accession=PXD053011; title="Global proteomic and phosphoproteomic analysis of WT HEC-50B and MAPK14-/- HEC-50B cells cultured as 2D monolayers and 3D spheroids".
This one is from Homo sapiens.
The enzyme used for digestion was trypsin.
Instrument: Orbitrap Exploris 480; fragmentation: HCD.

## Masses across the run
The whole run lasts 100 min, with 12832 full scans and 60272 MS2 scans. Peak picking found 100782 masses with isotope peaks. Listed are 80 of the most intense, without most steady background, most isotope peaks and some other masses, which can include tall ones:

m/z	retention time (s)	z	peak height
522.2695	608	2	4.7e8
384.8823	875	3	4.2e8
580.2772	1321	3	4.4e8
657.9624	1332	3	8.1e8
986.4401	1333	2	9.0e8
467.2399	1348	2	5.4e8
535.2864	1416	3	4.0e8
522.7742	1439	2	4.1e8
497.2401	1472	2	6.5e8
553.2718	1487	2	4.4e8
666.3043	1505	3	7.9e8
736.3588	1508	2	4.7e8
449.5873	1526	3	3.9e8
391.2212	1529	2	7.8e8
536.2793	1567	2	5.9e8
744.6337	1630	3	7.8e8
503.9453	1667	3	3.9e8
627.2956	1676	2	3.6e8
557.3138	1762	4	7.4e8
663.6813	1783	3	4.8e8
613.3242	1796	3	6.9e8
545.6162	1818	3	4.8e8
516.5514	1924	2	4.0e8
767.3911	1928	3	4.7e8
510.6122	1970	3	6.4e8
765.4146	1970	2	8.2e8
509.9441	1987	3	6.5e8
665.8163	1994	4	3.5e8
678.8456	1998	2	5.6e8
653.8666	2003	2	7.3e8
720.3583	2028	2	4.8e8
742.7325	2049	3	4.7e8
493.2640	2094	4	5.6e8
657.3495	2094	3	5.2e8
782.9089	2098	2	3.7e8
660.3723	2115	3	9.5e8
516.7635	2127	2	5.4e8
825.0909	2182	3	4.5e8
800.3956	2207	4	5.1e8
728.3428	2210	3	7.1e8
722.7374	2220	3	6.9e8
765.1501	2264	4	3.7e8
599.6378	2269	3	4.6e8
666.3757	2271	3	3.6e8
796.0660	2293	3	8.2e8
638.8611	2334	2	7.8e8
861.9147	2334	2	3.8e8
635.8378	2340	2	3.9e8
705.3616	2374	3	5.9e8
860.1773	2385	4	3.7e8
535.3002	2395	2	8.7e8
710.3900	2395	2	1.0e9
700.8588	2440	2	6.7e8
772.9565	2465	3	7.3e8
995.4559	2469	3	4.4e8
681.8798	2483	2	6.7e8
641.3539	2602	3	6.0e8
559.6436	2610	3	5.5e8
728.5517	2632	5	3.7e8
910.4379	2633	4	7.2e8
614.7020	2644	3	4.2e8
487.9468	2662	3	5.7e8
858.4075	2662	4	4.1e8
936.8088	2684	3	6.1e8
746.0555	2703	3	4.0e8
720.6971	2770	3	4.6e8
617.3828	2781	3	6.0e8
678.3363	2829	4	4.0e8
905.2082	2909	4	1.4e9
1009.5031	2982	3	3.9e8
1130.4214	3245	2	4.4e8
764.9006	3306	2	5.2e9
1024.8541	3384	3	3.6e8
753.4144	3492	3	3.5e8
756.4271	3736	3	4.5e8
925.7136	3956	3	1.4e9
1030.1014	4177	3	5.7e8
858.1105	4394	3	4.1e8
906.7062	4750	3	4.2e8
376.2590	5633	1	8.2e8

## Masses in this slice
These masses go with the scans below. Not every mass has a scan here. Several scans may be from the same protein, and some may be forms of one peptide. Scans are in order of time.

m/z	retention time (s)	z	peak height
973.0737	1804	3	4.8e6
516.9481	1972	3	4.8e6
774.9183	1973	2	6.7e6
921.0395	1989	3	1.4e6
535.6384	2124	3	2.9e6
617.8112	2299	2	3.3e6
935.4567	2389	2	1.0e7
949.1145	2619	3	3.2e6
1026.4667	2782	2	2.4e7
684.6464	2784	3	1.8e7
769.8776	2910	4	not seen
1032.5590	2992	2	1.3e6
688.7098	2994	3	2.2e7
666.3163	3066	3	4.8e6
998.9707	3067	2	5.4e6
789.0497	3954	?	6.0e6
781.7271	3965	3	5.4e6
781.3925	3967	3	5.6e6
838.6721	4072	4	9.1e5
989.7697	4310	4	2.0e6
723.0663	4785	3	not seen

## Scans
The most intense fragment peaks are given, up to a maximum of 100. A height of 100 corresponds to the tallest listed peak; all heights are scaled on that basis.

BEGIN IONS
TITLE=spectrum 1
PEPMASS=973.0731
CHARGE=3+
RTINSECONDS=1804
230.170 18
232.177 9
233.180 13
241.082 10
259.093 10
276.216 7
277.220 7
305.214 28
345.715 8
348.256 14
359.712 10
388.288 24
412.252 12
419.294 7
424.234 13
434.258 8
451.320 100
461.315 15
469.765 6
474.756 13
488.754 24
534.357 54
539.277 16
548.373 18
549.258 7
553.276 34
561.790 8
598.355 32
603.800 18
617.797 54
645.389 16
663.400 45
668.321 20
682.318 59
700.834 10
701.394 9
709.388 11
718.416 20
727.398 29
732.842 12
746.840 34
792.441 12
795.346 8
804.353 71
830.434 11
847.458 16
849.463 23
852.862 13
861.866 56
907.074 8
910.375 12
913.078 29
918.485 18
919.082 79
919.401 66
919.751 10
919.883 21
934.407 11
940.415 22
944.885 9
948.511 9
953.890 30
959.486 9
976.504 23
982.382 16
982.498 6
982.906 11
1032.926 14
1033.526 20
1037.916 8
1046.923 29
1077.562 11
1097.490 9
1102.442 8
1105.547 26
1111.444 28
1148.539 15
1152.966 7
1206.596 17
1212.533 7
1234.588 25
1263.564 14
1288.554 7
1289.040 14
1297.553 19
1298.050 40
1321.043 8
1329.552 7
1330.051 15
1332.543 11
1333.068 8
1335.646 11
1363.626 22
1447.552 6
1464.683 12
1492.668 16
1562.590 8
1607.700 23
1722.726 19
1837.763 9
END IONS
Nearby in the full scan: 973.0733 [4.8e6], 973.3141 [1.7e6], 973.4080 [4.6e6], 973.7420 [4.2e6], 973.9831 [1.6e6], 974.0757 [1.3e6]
Likeliest peptide: (+304.21)-RGAEEEEEEEDDDS(+79.97)GEEM(+15.99)K(+304.21)
Probability: 99%
Source protein: Dematin (DMTN, Q08495)
Marked peaks:
  451.320 y1
  598.355 y2
  727.398 y3
  461.315 b1
  718.416 b4
  359.712 b4++
  847.458 b5
  424.234 b5++
  976.504 b6
  488.754 b6++
  1105.547 b7
  553.276 b7++
  1234.588 b8
  617.797 b8++
  1363.626 b9
  682.318 b9++
  1492.668 b10
  746.840 b10++
  1607.700 b11
  804.353 b11++
  1722.726 b12
  861.866 b12++
  1837.763 b13
  534.357 y2-CH4SO
  663.400 y3-CH4SO
  709.388 y3-H2O
  792.441 y4-CH4SO
  849.463 y5-CH4SO
  549.258 y7-H3PO4++
  1212.533 y8-H3PO4
  701.394 b4-NH3
  830.434 b5-NH3
  795.346 b11-H2O++
  852.862 b12-H2O++
  910.375 b13-H2O++
  953.890 b14-H3PO4++
  1046.923 b16-H3PO4++
  1111.444 b17-H3PO4++
  948.511 a6
  1206.596 a8
  1464.683 a10
  940.415 p-H3PO4+++
  241.082 int EE-H2O
  259.093 int EE
  305.214 tag ion

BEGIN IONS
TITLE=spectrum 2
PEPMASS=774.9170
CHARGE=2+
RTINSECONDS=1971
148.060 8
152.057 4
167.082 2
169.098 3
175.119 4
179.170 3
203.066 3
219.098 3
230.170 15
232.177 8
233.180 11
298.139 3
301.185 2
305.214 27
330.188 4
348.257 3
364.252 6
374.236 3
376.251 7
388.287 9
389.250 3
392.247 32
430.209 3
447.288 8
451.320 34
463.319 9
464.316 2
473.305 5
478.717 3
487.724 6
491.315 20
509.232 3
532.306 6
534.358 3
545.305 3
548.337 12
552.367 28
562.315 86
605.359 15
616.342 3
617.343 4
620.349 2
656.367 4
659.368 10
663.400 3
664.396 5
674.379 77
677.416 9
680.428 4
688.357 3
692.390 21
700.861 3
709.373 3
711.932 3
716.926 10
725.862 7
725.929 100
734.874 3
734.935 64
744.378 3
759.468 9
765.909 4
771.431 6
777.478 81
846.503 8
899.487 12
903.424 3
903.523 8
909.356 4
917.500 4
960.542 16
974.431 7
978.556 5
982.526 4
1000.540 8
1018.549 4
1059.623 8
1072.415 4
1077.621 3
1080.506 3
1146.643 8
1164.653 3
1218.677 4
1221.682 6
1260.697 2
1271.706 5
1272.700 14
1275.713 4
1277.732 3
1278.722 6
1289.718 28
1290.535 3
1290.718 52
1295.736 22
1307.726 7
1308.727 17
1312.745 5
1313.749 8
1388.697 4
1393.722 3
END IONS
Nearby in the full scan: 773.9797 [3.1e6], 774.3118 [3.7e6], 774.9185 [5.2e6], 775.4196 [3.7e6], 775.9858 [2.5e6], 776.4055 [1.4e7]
Likeliest peptide: (+304.21)-SVGGS(+79.97)PQTK(+304.21)
Probability: 99%
Source protein: Dematin (DMTN, Q08495)
Marked peaks:
  451.320 y1
  552.367 y2
  680.428 y3
  777.478 y4
  392.247 b1
  491.315 b2
  548.337 b3
  605.359 b4
  534.358 y2-H2O
  663.400 y3-NH3
  759.468 y4-H2O
  846.503 y5-H3PO4
  903.523 y6-H3PO4
  960.542 y7-H3PO4
  473.305 b2-H2O
  674.379 b5-H3PO4
  771.431 b6-H3PO4
  899.487 b7-H3PO4
  1000.540 b8-H3PO4
  1080.506 b8-H2O
  364.252 a1
  463.319 a2
  725.929 p-H3PO4++
  765.909 p-H2O++
  305.214 tag ion

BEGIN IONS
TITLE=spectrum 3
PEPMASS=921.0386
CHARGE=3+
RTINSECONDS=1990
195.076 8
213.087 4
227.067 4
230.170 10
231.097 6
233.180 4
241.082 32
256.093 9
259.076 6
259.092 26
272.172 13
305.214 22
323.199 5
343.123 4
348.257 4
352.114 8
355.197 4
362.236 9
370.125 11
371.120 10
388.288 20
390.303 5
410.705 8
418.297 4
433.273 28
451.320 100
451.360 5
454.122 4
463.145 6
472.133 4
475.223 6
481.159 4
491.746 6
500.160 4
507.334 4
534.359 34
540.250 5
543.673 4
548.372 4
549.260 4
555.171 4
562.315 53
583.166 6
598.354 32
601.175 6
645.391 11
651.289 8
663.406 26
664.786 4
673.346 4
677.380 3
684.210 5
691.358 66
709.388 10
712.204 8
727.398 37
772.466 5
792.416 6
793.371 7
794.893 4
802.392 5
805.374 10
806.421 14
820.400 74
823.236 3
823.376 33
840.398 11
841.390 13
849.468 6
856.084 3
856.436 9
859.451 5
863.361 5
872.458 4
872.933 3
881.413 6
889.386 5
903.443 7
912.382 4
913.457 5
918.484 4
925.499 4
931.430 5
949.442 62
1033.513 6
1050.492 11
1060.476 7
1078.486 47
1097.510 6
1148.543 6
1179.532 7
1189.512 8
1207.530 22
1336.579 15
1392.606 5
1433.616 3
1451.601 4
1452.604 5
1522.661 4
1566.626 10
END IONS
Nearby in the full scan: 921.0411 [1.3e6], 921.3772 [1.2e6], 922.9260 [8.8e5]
Compared with scan 1, the neutral mass is about 156.10 Da lighter. Recurring here: scan 1's y1, y2 and y3. Moved by the same mass: scan 1's b4 to 562.315 (b3 here), b5 to 691.358 (b4 here), b6 to 820.400 (b5 here), b7 to 949.442 (b6 here), b8 to 1078.486 (b7 here).
Likeliest peptide: (+304.21)-GAEEEEEEEDDDS(+79.97)GEEM(+15.99)K(+304.21)
Probability: 99%
Source protein: Dematin (DMTN, Q08495)
Marked peaks:
  451.320 y1
  598.354 y2
  727.398 y3
  856.436 y4
  913.457 y5
  362.236 b1
  433.273 b2
  562.315 b3
  691.358 b4
  820.400 b5
  949.442 b6
  1078.486 b7
  1207.530 b8
  1336.579 b9
  1451.601 b10
  1566.626 b11
  534.359 y2-CH4SO
  709.388 y3-H2O
  355.197 y3-H2O++
  849.468 y5-CH4SO
  491.746 y6-H3PO4++
  1097.510 y7-H3PO4
  549.260 y7-H3PO4++
  673.346 b4-H2O
  802.392 b5-H2O
  931.430 b6-H2O
  1060.476 b7-H2O
  1189.512 b8-H2O
  1050.492 a7
  1179.532 a8
  231.097 int EE-CO
  241.082 int EE-H2O
  259.092 int EE
  305.214 tag ion
  1452.604 b10 iso1

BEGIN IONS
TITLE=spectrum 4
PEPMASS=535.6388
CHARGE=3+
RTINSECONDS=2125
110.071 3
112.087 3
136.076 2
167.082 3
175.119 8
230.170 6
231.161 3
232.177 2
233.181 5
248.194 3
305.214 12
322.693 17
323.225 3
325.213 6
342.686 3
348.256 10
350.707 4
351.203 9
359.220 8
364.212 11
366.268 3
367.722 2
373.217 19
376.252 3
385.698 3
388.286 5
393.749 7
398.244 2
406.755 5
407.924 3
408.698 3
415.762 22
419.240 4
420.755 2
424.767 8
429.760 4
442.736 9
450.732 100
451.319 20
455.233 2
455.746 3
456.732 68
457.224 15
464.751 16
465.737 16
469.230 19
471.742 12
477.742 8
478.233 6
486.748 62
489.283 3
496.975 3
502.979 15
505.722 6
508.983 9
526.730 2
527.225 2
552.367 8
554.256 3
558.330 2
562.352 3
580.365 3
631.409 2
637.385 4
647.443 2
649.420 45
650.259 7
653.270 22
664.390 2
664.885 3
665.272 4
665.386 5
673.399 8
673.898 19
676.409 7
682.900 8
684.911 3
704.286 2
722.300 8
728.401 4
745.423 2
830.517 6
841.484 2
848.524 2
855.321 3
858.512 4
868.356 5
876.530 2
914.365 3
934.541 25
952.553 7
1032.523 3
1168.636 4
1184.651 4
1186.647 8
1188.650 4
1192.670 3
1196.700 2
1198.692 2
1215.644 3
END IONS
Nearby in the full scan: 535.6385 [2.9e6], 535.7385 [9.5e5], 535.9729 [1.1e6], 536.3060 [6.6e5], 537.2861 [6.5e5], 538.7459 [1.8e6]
Likeliest peptide: (+304.21)-RNS(+79.97)TIPTK(+304.21)
Probability: 95%
Source protein: Heat shock 70 kDa protein 1A (HSPA1A, P0DMV8) (or a close relative)
Marked peaks:
  451.319 y1
  552.367 y2
  649.420 y3
  325.213 y3++
  231.161 b1++
  631.409 y3-H2O
  558.330 b2-NH3
  322.693 b3-H3PO4++
  745.423 b4-H3PO4
  373.217 b4-H3PO4++
  858.512 b5-H3PO4
  429.760 b5-H3PO4++
  502.979 p-H3PO4+++
  112.087 imm(R-NH3)
  305.214 tag ion

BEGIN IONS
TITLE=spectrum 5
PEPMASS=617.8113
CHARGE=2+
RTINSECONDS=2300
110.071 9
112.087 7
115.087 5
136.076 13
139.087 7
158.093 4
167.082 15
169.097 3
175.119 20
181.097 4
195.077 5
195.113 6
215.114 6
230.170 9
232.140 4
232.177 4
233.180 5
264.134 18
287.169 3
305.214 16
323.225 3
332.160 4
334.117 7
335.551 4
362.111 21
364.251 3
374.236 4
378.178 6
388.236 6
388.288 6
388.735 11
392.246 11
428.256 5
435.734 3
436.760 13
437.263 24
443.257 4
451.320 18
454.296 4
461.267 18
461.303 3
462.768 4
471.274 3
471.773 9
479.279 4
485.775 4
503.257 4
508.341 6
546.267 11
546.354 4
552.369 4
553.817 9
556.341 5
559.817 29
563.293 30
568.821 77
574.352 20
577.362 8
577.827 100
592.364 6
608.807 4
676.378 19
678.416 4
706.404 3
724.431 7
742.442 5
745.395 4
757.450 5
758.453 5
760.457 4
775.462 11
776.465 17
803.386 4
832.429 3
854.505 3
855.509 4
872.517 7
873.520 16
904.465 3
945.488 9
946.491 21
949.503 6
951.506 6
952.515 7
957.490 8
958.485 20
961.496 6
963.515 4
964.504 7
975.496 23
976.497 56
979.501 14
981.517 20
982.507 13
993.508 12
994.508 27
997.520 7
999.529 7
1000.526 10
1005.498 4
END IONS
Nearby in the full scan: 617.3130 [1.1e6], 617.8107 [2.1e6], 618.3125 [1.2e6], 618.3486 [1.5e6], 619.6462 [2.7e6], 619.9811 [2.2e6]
Likeliest peptide: (+304.21)-SS(+79.97)LPAYGR
Probability: 98%
Source protein: Dematin (DMTN, Q08495)
Marked peaks:
  175.119 y1
  232.140 y2
  563.293 y5
  676.378 y6
  392.246 b1
  158.093 y1-NH3
  215.114 y2-NH3
  378.178 y3-NH3
  546.267 y5-NH3
  745.395 y7-H3PO4
  461.267 b2-H3PO4
  574.352 b3-H3PO4
  742.442 b5-H3PO4
  364.251 a1
  568.821 p-H3PO4++
  608.807 p-H2O++
  332.160 int PAY
  112.087 imm(R-NH3)
  136.076 imm(Y)
  305.214 tag ion

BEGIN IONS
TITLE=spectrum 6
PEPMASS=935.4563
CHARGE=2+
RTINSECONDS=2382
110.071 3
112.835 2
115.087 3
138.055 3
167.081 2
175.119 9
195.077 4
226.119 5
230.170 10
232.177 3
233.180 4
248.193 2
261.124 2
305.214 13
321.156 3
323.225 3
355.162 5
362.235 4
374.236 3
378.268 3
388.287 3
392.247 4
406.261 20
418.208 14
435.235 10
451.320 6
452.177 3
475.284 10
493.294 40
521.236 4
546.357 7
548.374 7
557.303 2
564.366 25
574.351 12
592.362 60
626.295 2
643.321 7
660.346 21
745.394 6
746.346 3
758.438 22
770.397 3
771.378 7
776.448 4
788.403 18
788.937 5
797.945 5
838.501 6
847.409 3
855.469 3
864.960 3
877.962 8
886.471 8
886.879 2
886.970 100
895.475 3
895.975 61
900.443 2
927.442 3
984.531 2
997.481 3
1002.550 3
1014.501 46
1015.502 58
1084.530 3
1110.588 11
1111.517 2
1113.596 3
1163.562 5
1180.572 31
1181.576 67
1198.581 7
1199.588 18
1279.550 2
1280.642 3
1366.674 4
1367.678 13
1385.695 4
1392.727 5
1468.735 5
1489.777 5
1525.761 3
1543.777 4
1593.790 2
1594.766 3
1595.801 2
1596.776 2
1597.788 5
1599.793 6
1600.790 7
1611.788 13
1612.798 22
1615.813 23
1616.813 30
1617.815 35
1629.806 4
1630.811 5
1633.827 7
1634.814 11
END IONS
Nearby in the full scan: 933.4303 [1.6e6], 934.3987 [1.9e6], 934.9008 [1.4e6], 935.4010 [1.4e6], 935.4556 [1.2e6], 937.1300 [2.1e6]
Likeliest peptide: (+304.21)-TSVPS(+79.97)PEQPQPYR
Probability: 99%
Source protein: DENN domain-containing protein 1A (DENND1A, Q8TEH3)
Marked peaks:
  175.119 y1
  435.235 y3
  660.346 y5
  788.403 y6
  1014.501 y8
  406.261 b1
  493.294 b2
  592.362 b3
  321.156 y2-NH3
  418.208 y3-NH3
  643.321 y5-NH3
  771.378 y6-NH3
  997.481 y8-NH3
  1180.572 y10-H3PO4
  1366.674 y12-H3PO4
  475.284 b2-H2O
  574.351 b3-H2O
  758.438 b5-H3PO4
  984.531 b7-H3PO4
  378.268 a1
  564.366 a3
  886.471 p-H3PO4++
  355.162 int PEQ
  305.214 tag ion
  1015.502 y8 iso1

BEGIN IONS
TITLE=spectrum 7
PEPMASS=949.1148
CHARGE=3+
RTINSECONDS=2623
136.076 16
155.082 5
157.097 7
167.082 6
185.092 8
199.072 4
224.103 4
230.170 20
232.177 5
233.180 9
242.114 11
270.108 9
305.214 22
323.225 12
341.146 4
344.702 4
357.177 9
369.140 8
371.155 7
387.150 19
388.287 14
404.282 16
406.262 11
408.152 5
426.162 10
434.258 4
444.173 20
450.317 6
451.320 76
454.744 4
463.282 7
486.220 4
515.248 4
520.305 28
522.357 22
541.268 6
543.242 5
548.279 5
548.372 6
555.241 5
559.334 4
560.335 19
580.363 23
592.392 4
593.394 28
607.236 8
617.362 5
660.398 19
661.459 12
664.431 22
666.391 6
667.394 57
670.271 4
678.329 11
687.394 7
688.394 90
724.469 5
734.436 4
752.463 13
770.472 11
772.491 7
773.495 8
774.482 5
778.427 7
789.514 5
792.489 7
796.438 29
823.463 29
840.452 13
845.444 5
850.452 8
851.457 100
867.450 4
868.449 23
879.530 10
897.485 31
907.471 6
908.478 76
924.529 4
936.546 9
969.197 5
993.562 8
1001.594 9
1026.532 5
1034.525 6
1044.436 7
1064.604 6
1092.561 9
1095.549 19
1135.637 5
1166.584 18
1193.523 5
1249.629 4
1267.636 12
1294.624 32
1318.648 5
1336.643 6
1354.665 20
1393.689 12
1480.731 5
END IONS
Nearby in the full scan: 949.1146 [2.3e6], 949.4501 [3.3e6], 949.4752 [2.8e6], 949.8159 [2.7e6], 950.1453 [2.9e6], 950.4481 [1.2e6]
Likeliest peptide: (+304.21)-TGGPAYGPSSDVSTAS(+79.97)ETESEK(+304.21)
Probability: 99%
Source protein: RNA-binding protein FXR2 (FXR2, P51116)
Marked peaks:
  451.320 y1
  580.363 y2
  667.394 y3
  796.438 y4
  897.485 y5
  1026.532 y6
  1193.523 y7
  406.262 b1
  463.282 b2
  520.305 b3
  617.362 b4
  688.394 b5
  851.457 b6
  908.478 b7
  1092.561 b9
  1294.624 b11
  1393.689 b12
  1480.731 b13
  778.427 y4-H2O
  1095.549 y7-H3PO4
  548.279 y7-H3PO4++
  1166.584 y8-H3PO4
  1267.636 y9-H3PO4
  1354.665 y10-H3PO4
  660.398 a5
  823.463 a6
  155.082 int GP
  157.097 int PS-CO
  167.082 int PS-H2O
  185.092 int PS
  224.103 int GPS-H2O
  242.114 int GPS
  387.150 int PSSD
  486.220 int PSSDV
  136.076 imm(Y)
  305.214 tag ion

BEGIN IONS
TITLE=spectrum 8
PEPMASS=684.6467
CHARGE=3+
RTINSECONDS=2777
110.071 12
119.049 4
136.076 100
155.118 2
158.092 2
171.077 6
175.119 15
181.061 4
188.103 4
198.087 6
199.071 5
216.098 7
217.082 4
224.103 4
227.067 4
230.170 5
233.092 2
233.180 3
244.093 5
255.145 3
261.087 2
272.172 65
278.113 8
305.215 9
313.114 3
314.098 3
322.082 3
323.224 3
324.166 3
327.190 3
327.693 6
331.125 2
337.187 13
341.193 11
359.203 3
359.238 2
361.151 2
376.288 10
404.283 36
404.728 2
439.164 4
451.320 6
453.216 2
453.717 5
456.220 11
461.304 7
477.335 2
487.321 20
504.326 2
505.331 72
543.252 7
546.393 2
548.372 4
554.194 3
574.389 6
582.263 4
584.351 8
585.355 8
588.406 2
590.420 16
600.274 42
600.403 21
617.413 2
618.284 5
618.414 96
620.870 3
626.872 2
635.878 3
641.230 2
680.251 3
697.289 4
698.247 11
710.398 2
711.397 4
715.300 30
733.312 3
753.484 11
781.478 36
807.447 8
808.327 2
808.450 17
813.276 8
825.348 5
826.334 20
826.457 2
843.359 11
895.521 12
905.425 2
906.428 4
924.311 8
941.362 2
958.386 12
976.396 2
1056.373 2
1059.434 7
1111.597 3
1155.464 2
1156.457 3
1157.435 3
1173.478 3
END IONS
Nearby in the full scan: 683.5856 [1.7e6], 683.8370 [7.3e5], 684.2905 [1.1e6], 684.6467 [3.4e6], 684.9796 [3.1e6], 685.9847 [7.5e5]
Likeliest peptide: (+304.21)-VTLYNTDQDGSDS(+79.97)PR
Probability: 99%
Source protein: Forkhead box protein J3 (FOXJ3, Q9UPW0)
Marked peaks:
  175.119 y1
  272.172 y2
  554.194 y4
  641.230 y5
  698.247 y6
  813.276 y7
  1056.373 y9
  404.283 b1
  505.331 b2
  618.414 b3
  781.478 b4
  895.521 b5
  1111.597 b7
  158.092 y1-NH3
  255.145 y2-NH3
  341.193 y3-H3PO4
  456.220 y4-H3PO4
  543.252 y5-H3PO4
  600.274 y6-H3PO4
  715.300 y7-H3PO4
  843.359 y8-H3PO4
  924.311 y8-NH3
  958.386 y9-H3PO4
  1059.434 y10-H3PO4
  1173.478 y11-H3PO4
  487.321 b2-H2O
  600.403 b3-H2O
  376.288 a1
  477.335 a2
  590.420 a3
  753.484 a4
  188.103 int NT-CO
  198.087 int NT-H2O
  199.071 int TD-H2O
  216.098 int NT
  217.082 int TD
  244.093 int DQ
  278.113 int YN
  313.114 int NTD-H2O
  331.125 int NTD
  136.076 imm(Y)
  305.215 tag ion

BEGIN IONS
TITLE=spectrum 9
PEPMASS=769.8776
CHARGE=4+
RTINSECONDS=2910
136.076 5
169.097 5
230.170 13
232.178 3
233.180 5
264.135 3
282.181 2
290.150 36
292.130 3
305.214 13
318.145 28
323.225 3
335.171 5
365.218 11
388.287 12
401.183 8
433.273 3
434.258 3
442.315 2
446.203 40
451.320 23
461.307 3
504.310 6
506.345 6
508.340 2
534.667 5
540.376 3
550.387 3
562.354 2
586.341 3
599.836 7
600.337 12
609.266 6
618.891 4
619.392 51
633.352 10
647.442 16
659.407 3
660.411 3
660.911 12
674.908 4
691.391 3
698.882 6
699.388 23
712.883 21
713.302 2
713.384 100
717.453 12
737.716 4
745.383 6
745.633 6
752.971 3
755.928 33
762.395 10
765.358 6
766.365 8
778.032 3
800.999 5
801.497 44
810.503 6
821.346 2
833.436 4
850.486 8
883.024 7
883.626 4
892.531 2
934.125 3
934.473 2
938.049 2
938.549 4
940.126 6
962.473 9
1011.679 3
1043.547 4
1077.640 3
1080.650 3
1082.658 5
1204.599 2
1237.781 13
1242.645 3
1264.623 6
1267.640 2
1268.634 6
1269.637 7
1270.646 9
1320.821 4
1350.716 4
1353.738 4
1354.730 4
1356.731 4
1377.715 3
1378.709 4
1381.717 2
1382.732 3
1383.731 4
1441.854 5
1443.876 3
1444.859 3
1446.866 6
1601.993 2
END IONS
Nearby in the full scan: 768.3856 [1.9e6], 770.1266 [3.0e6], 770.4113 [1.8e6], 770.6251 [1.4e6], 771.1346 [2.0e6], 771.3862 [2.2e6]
Likeliest peptide: unknown

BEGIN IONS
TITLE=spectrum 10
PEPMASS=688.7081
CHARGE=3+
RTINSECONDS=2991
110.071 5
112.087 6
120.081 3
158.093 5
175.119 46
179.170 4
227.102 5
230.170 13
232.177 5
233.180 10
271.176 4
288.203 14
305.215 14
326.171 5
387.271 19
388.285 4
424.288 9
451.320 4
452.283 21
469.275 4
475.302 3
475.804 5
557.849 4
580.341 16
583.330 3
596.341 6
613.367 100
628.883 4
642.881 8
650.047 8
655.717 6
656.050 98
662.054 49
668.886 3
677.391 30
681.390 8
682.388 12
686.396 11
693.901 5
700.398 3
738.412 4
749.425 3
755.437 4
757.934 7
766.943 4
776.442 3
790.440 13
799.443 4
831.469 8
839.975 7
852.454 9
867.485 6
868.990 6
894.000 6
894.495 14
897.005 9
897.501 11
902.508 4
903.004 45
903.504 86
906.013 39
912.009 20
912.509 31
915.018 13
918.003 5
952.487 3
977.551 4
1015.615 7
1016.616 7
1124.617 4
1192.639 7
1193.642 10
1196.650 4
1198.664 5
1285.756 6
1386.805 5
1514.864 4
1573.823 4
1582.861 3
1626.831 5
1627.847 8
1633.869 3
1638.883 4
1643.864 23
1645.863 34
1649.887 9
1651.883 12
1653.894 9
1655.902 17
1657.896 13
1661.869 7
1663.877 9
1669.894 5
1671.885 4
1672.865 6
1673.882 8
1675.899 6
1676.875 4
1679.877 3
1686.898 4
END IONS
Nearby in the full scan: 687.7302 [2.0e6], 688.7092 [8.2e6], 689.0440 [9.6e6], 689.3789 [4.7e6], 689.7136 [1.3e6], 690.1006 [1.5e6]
Likeliest peptide: (+304.21)-FQTGNK(+304.21)S(+79.97)PEVLR
Probability: 99%
Source protein: Chloride channel CLIC-like protein 1 (CLCC1, Q96S66)
Marked peaks:
  175.119 y1
  288.203 y2
  387.271 y3
  613.367 y5
  452.283 b1
  580.341 b2
  681.390 b3
  738.412 b4
  852.454 b5
  642.881 b6++
  158.093 y1-NH3
  271.176 y2-NH3
  596.341 y5-NH3
  682.388 y6-H3PO4
  557.849 y7-H3PO4++
  1285.756 y9-H3PO4
  1386.805 y10-H3PO4
  693.901 y10-H3PO4++
  1514.864 y11-H3PO4
  757.934 y11-H3PO4++
  677.391 b7-H3PO4++
  790.440 b9-H3PO4++
  839.975 b10-H3PO4++
  424.288 a1
  656.050 p-H3PO4+++
  326.171 int PEV
  112.087 imm(R-NH3)
  120.081 imm(F)
  305.215 tag ion

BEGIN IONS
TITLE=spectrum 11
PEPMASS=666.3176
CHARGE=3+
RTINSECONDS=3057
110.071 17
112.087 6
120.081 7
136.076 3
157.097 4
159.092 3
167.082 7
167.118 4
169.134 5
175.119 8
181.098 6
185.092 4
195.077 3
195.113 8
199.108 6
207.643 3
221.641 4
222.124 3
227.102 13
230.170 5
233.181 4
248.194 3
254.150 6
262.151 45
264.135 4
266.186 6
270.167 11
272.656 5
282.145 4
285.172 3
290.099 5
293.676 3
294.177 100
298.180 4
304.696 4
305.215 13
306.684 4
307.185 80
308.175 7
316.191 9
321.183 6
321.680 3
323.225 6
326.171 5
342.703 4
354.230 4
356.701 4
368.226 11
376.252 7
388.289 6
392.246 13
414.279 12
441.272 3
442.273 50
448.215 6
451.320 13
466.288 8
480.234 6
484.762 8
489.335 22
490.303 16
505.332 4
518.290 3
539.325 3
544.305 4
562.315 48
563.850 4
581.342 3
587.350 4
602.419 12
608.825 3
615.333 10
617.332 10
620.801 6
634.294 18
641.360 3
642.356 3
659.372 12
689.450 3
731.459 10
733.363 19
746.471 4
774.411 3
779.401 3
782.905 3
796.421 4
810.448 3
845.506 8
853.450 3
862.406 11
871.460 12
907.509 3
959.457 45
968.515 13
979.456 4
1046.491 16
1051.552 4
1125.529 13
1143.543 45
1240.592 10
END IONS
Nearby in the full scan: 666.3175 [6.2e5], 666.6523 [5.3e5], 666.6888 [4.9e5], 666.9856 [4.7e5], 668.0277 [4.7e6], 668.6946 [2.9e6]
Likeliest peptide: (+304.21)-STS(+79.97)PPPSPEVWADSR
Probability: 90%
Could also be: (+304.21)-ST(+79.97)SPPPSPEVWADSR - 10%
Same sequence; the site is what is uncertain.
Source protein: Dematin (DMTN, Q08495)
Marked peaks under the best match:
  175.119 y1
  262.151 y2
  448.215 y4
  634.294 y5
  733.363 y6
  862.406 y7
  959.457 y8
  480.234 y8++
  1046.491 y9
  1143.543 y10
  1240.592 y11
  620.801 y11++
  392.246 b1
  1125.529 y10-H2O
  562.315 b3-H3PO4
  659.372 b4-H3PO4
  264.135 int PPS-H2O
  282.145 int PPS
  326.171 int PEV
  112.087 imm(R-NH3)
  159.092 imm(W)
  305.215 tag ion

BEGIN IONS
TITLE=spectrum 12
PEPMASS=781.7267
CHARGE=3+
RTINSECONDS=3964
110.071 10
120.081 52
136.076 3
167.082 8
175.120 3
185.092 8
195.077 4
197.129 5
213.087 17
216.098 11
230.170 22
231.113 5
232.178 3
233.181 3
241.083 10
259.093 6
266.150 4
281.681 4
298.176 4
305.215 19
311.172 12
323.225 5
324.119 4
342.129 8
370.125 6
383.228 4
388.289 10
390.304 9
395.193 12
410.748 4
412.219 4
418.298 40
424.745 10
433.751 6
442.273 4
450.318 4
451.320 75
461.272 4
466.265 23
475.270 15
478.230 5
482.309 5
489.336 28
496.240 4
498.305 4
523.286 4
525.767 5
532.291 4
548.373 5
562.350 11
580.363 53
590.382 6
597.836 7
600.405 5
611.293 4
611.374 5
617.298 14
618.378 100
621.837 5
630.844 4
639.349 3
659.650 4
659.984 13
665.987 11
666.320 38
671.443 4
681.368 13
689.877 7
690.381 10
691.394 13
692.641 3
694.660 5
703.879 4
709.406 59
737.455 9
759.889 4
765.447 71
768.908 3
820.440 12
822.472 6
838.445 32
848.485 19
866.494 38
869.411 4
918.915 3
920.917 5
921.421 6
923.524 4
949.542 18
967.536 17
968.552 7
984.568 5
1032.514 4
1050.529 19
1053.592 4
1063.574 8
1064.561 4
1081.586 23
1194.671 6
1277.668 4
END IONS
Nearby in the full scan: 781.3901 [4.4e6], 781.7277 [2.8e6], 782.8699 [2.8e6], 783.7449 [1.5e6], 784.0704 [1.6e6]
Likeliest peptide: (+304.21)-IAEFTTNLT(+79.97)EEEEK(+304.21) via the M+1 peak
Probability: 99%
Source protein: Myosin-9 (MYH9, P35579)
Marked peaks:
  451.320 y1
  580.363 y2
  709.406 y3
  838.445 y4
  418.298 b1
  489.336 b2
  618.378 b3
  765.447 b4
  866.494 b5
  967.536 b6
  1081.586 b7
  1194.671 b8
  562.350 y2-H2O
  281.681 y2-H2O++
  691.394 y3-H2O
  820.440 y4-H2O
  1050.529 y6-H3PO4
  525.767 y6-H3PO4++
  918.915 y12-NH3++
  848.485 b5-H2O
  1063.574 b7-H2O
  1064.561 b7-NH3
  390.304 a1
  590.382 a3
  737.455 a4
  1053.592 a7
  216.098 int TN
  241.083 int EE-H2O
  259.093 int EE
  120.081 imm(F)
  305.215 tag ion

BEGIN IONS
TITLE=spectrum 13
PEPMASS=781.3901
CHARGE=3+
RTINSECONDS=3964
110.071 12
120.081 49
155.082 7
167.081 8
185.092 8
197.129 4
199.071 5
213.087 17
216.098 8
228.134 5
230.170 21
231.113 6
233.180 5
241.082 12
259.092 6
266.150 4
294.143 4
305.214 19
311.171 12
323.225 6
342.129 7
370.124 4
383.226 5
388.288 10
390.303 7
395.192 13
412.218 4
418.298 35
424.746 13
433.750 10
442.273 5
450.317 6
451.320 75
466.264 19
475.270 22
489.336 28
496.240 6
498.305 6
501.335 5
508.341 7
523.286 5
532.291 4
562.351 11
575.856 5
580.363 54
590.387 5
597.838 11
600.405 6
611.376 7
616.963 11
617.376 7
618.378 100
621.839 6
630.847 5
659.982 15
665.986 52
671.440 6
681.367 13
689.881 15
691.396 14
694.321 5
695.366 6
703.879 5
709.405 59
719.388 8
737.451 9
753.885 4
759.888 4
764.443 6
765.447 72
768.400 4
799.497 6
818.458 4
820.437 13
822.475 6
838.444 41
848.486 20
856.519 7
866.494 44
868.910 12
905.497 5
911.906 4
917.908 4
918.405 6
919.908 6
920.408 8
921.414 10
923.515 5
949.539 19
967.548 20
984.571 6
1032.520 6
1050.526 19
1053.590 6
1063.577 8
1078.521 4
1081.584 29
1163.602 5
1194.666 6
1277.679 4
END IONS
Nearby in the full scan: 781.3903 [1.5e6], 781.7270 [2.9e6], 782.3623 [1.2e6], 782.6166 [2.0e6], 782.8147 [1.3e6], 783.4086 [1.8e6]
Likeliest peptide: (+304.21)-IAEFTTNLT(+79.97)EEEEK(+304.21)
Probability: 99%
Source protein: Myosin-9 (MYH9, P35579)
Marked peaks:
  451.320 y1
  580.363 y2
  709.405 y3
  838.444 y4
  418.298 b1
  489.336 b2
  618.378 b3
  765.447 b4
  866.494 b5
  967.548 b6
  1081.584 b7
  1194.666 b8
  562.351 y2-H2O
  691.396 y3-H2O
  820.437 y4-H2O
  1050.526 y6-H3PO4
  1163.602 y7-H3PO4
  848.486 b5-H2O
  949.539 b6-H2O
  1063.577 b7-H2O
  390.303 a1
  590.387 a3
  737.451 a4
  1053.590 a7
  216.098 int TN
  228.134 int NL
  241.082 int EE-H2O
  259.092 int EE
  120.081 imm(F)
  305.214 tag ion

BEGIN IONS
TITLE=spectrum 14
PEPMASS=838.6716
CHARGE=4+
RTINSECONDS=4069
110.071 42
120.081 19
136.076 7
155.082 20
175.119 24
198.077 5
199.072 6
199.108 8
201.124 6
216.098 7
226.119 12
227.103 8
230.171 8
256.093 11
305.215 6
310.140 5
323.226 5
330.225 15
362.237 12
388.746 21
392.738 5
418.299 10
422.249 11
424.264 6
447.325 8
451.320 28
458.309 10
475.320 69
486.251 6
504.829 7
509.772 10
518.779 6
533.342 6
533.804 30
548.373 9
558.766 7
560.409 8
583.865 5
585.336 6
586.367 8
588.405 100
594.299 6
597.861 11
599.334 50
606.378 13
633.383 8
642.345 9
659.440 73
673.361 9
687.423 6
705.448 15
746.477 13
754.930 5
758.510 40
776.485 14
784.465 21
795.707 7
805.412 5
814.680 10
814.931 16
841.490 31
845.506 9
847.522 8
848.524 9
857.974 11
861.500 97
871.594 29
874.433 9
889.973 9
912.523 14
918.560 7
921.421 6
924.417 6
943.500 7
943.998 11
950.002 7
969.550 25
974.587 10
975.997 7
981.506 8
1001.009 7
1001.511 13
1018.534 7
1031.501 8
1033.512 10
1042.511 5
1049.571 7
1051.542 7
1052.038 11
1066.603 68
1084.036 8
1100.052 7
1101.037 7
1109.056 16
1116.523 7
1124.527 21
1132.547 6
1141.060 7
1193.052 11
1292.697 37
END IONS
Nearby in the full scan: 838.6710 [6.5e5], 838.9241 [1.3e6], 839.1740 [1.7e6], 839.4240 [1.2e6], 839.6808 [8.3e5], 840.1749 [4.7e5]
Likeliest peptide: (+304.21)-GLLASDLNTDGDM(+15.99)RVT(+79.97)PEPGAGPTQGLLR
Probability: 55%
Could also be: (+304.21)-GLLASDLNT(+79.97)DGDM(+15.99)RVTPEPGAGPTQGLLR - 40%
Same sequence; the site is what is uncertain.
Source protein: Transcriptional repressor p66-alpha (GATAD2A, Q86YP4)
Marked peaks under the best match:
  175.119 y1
  458.309 y4
  586.367 y5
  687.423 y6
  784.465 y7
  392.738 y7++
  841.490 y8
  912.523 y9
  969.550 y10
  1066.603 y11
  533.804 y11++
  1292.697 y13
  362.237 b1
  475.320 b2
  588.405 b3
  659.440 b4
  746.477 b5
  861.500 b6
  974.587 b7
  1049.571 y11-NH3
  981.506 b16-H3PO4++
  447.325 a2
  560.409 a3
  155.082 int PG
  199.108 int PT
  216.098 int NT
  226.119 int PGA
  227.103 int PE
  305.215 tag ion

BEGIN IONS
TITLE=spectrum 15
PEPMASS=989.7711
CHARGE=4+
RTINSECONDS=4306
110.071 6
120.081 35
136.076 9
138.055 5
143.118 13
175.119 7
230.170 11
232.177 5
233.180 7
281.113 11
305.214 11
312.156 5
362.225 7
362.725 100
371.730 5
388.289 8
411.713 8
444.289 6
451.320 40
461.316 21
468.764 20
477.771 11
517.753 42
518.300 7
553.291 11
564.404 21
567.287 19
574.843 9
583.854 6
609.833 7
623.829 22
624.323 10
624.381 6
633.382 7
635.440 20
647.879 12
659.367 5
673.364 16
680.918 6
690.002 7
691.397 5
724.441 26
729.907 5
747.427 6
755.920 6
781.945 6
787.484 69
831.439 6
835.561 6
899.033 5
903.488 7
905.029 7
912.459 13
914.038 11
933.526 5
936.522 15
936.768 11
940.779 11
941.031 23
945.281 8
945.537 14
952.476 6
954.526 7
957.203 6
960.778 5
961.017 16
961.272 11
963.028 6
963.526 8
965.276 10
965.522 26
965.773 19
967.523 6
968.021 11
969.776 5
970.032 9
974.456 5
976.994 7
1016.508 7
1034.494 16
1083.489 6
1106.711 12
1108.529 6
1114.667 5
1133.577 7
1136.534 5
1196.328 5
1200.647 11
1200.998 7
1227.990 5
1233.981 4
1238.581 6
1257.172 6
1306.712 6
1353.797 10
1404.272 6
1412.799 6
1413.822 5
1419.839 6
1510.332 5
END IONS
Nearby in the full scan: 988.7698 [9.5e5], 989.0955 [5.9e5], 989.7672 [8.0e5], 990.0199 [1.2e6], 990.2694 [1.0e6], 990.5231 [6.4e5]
Likeliest peptide: (+304.21)-RPPS(+79.97)PDVIVLSDNEQPSS(+79.97)PRVN(+0.98)GLTTVALK(+304.21)
Probability: 90%
Source protein: Transcriptional repressor p66-alpha (GATAD2A, Q86YP4)
Marked peaks:
  451.320 y1
  564.404 y2
  635.440 y3
  835.561 y5
  1106.711 y8
  787.484 y12++
  963.028 y15++
  461.316 b1
  411.713 b4++
  1034.494 b6
  517.753 b6++
  1133.577 b7
  567.287 b7++
  623.829 b8++
  673.364 b9++
  729.907 b10++
  952.476 b14++
  1016.508 b15++
  914.038 y15-H3PO4++
  1200.647 y20-H3PO4++
  1257.172 y21-H3PO4++
  1306.712 y22-H3PO4++
  1412.799 y24-H3PO4++
  724.441 b4-H3PO4
  362.725 b4-H3PO4++
  936.522 b6-H3PO4
  468.764 b6-H3PO4++
  518.300 b7-H3PO4++
  574.843 b8-H3PO4++
  624.381 b9-H3PO4++
  680.918 b10-H3PO4++
  781.945 b12-H3PO4++
  903.488 b14-H3PO4++
  967.523 b15-H3PO4++
  965.276 p-H3PO4++++
  312.156 int PDV
  305.214 tag ion
  963.526 y15++ iso1
  965.522 p-H3PO4++++ iso1
  965.773 p-H3PO4++++ iso2
  968.021 b15-H3PO4++ iso1

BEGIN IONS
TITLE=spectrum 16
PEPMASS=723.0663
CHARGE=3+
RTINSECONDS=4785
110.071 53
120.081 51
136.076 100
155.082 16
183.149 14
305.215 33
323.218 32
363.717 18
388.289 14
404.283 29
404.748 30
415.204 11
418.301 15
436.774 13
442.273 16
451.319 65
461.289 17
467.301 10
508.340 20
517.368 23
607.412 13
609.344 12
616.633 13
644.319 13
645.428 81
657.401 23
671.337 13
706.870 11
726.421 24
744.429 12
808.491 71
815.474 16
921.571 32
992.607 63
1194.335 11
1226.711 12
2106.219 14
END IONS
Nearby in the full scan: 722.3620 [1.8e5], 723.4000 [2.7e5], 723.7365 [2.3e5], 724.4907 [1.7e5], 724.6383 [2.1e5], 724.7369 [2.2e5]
Likeliest peptide: (+304.21)-VIQYLAYVASS(+79.97)HK(+304.21)
Probability: 85%
Could also be: (+304.21)-VIQYLAYVAS(+79.97)SHK(+304.21) - 15%
Same sequence; the site is what is uncertain.
Source protein: Myosin-9 (MYH9, P35579)
Marked peaks under the best match:
  451.319 y1
  404.283 b1
  517.368 b2
  645.428 b3
  808.491 b4
  921.571 b5
  992.607 b6
  657.401 y3-H3PO4
  744.429 y4-H3PO4
  815.474 y5-H3PO4
  671.337 y9-H2O++
  110.071 imm(H)
  136.076 imm(Y)
  305.215 tag ion

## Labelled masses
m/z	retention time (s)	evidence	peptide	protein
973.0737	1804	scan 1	(+304.21)-RGAEEEEEEEDDDS(+79.97)GEEM(+15.99)K(+304.21)	DMTN
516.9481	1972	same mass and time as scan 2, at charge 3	(+304.21)-SVGGS(+79.97)PQTK(+304.21)	DMTN
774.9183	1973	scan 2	(+304.21)-SVGGS(+79.97)PQTK(+304.21)	DMTN
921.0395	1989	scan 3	(+304.21)-GAEEEEEEEDDDS(+79.97)GEEM(+15.99)K(+304.21)	DMTN
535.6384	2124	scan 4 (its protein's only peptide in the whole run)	(+304.21)-RNS(+79.97)TIPTK(+304.21)	HSPA1A (or a close relative) (rests on one peptide)
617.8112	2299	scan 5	(+304.21)-SS(+79.97)LPAYGR	DMTN
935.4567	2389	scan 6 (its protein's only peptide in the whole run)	(+304.21)-TSVPS(+79.97)PEQPQPYR	DENND1A (rests on one peptide)
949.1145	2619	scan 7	(+304.21)-TGGPAYGPSSDVSTAS(+79.97)ETESEK(+304.21)	FXR2
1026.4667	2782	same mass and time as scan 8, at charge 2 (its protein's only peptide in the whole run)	(+304.21)-VTLYNTDQDGSDS(+79.97)PR	FOXJ3 (rests on one peptide)
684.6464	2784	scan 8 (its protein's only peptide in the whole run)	(+304.21)-VTLYNTDQDGSDS(+79.97)PR	FOXJ3 (rests on one peptide)
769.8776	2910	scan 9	unknown	-
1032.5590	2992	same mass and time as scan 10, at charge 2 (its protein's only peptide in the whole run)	(+304.21)-FQTGNK(+304.21)S(+79.97)PEVLR	CLCC1 (rests on one peptide)
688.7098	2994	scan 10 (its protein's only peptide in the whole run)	(+304.21)-FQTGNK(+304.21)S(+79.97)PEVLR	CLCC1 (rests on one peptide)
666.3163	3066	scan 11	(+304.21)-STS(+79.97)PPPSPEVWADSR (site uncertain)	DMTN
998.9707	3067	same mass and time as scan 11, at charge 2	(+304.21)-STS(+79.97)PPPSPEVWADSR (site uncertain)	DMTN
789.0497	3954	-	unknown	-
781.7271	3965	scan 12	(+304.21)-IAEFTTNLT(+79.97)EEEEK(+304.21) via the M+1 peak	MYH9
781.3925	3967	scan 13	(+304.21)-IAEFTTNLT(+79.97)EEEEK(+304.21)	MYH9
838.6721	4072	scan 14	(+304.21)-GLLASDLNTDGDM(+15.99)RVT(+79.97)PEPGAGPTQGLLR (site uncertain)	GATAD2A
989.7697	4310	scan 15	(+304.21)-RPPS(+79.97)PDVIVLSDNEQPSS(+79.97)PRVN(+0.98)GLTTVALK(+304.21)	GATAD2A
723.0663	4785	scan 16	(+304.21)-VIQYLAYVASS(+79.97)HK(+304.21) (site uncertain)	MYH9

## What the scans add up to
- Scans 1, 2, 3, 5 and 11: 5 peptides of Dematin (DMTN, Q08495). These scans cover residues 90-104, 152-160, 213-231 and 288-295 of its 405 residues.
- Scans 12, 13 and 16: 2 peptides of Myosin-9 (MYH9, P35579). These scans cover residues 187-199 and 1001-1014 of its 1960 residues.
- Scans 14 and 15: 2 peptides of Transcriptional repressor p66-alpha (GATAD2A, Q86YP4). These scans cover residues 34-62 and 97-126 of its 633 residues.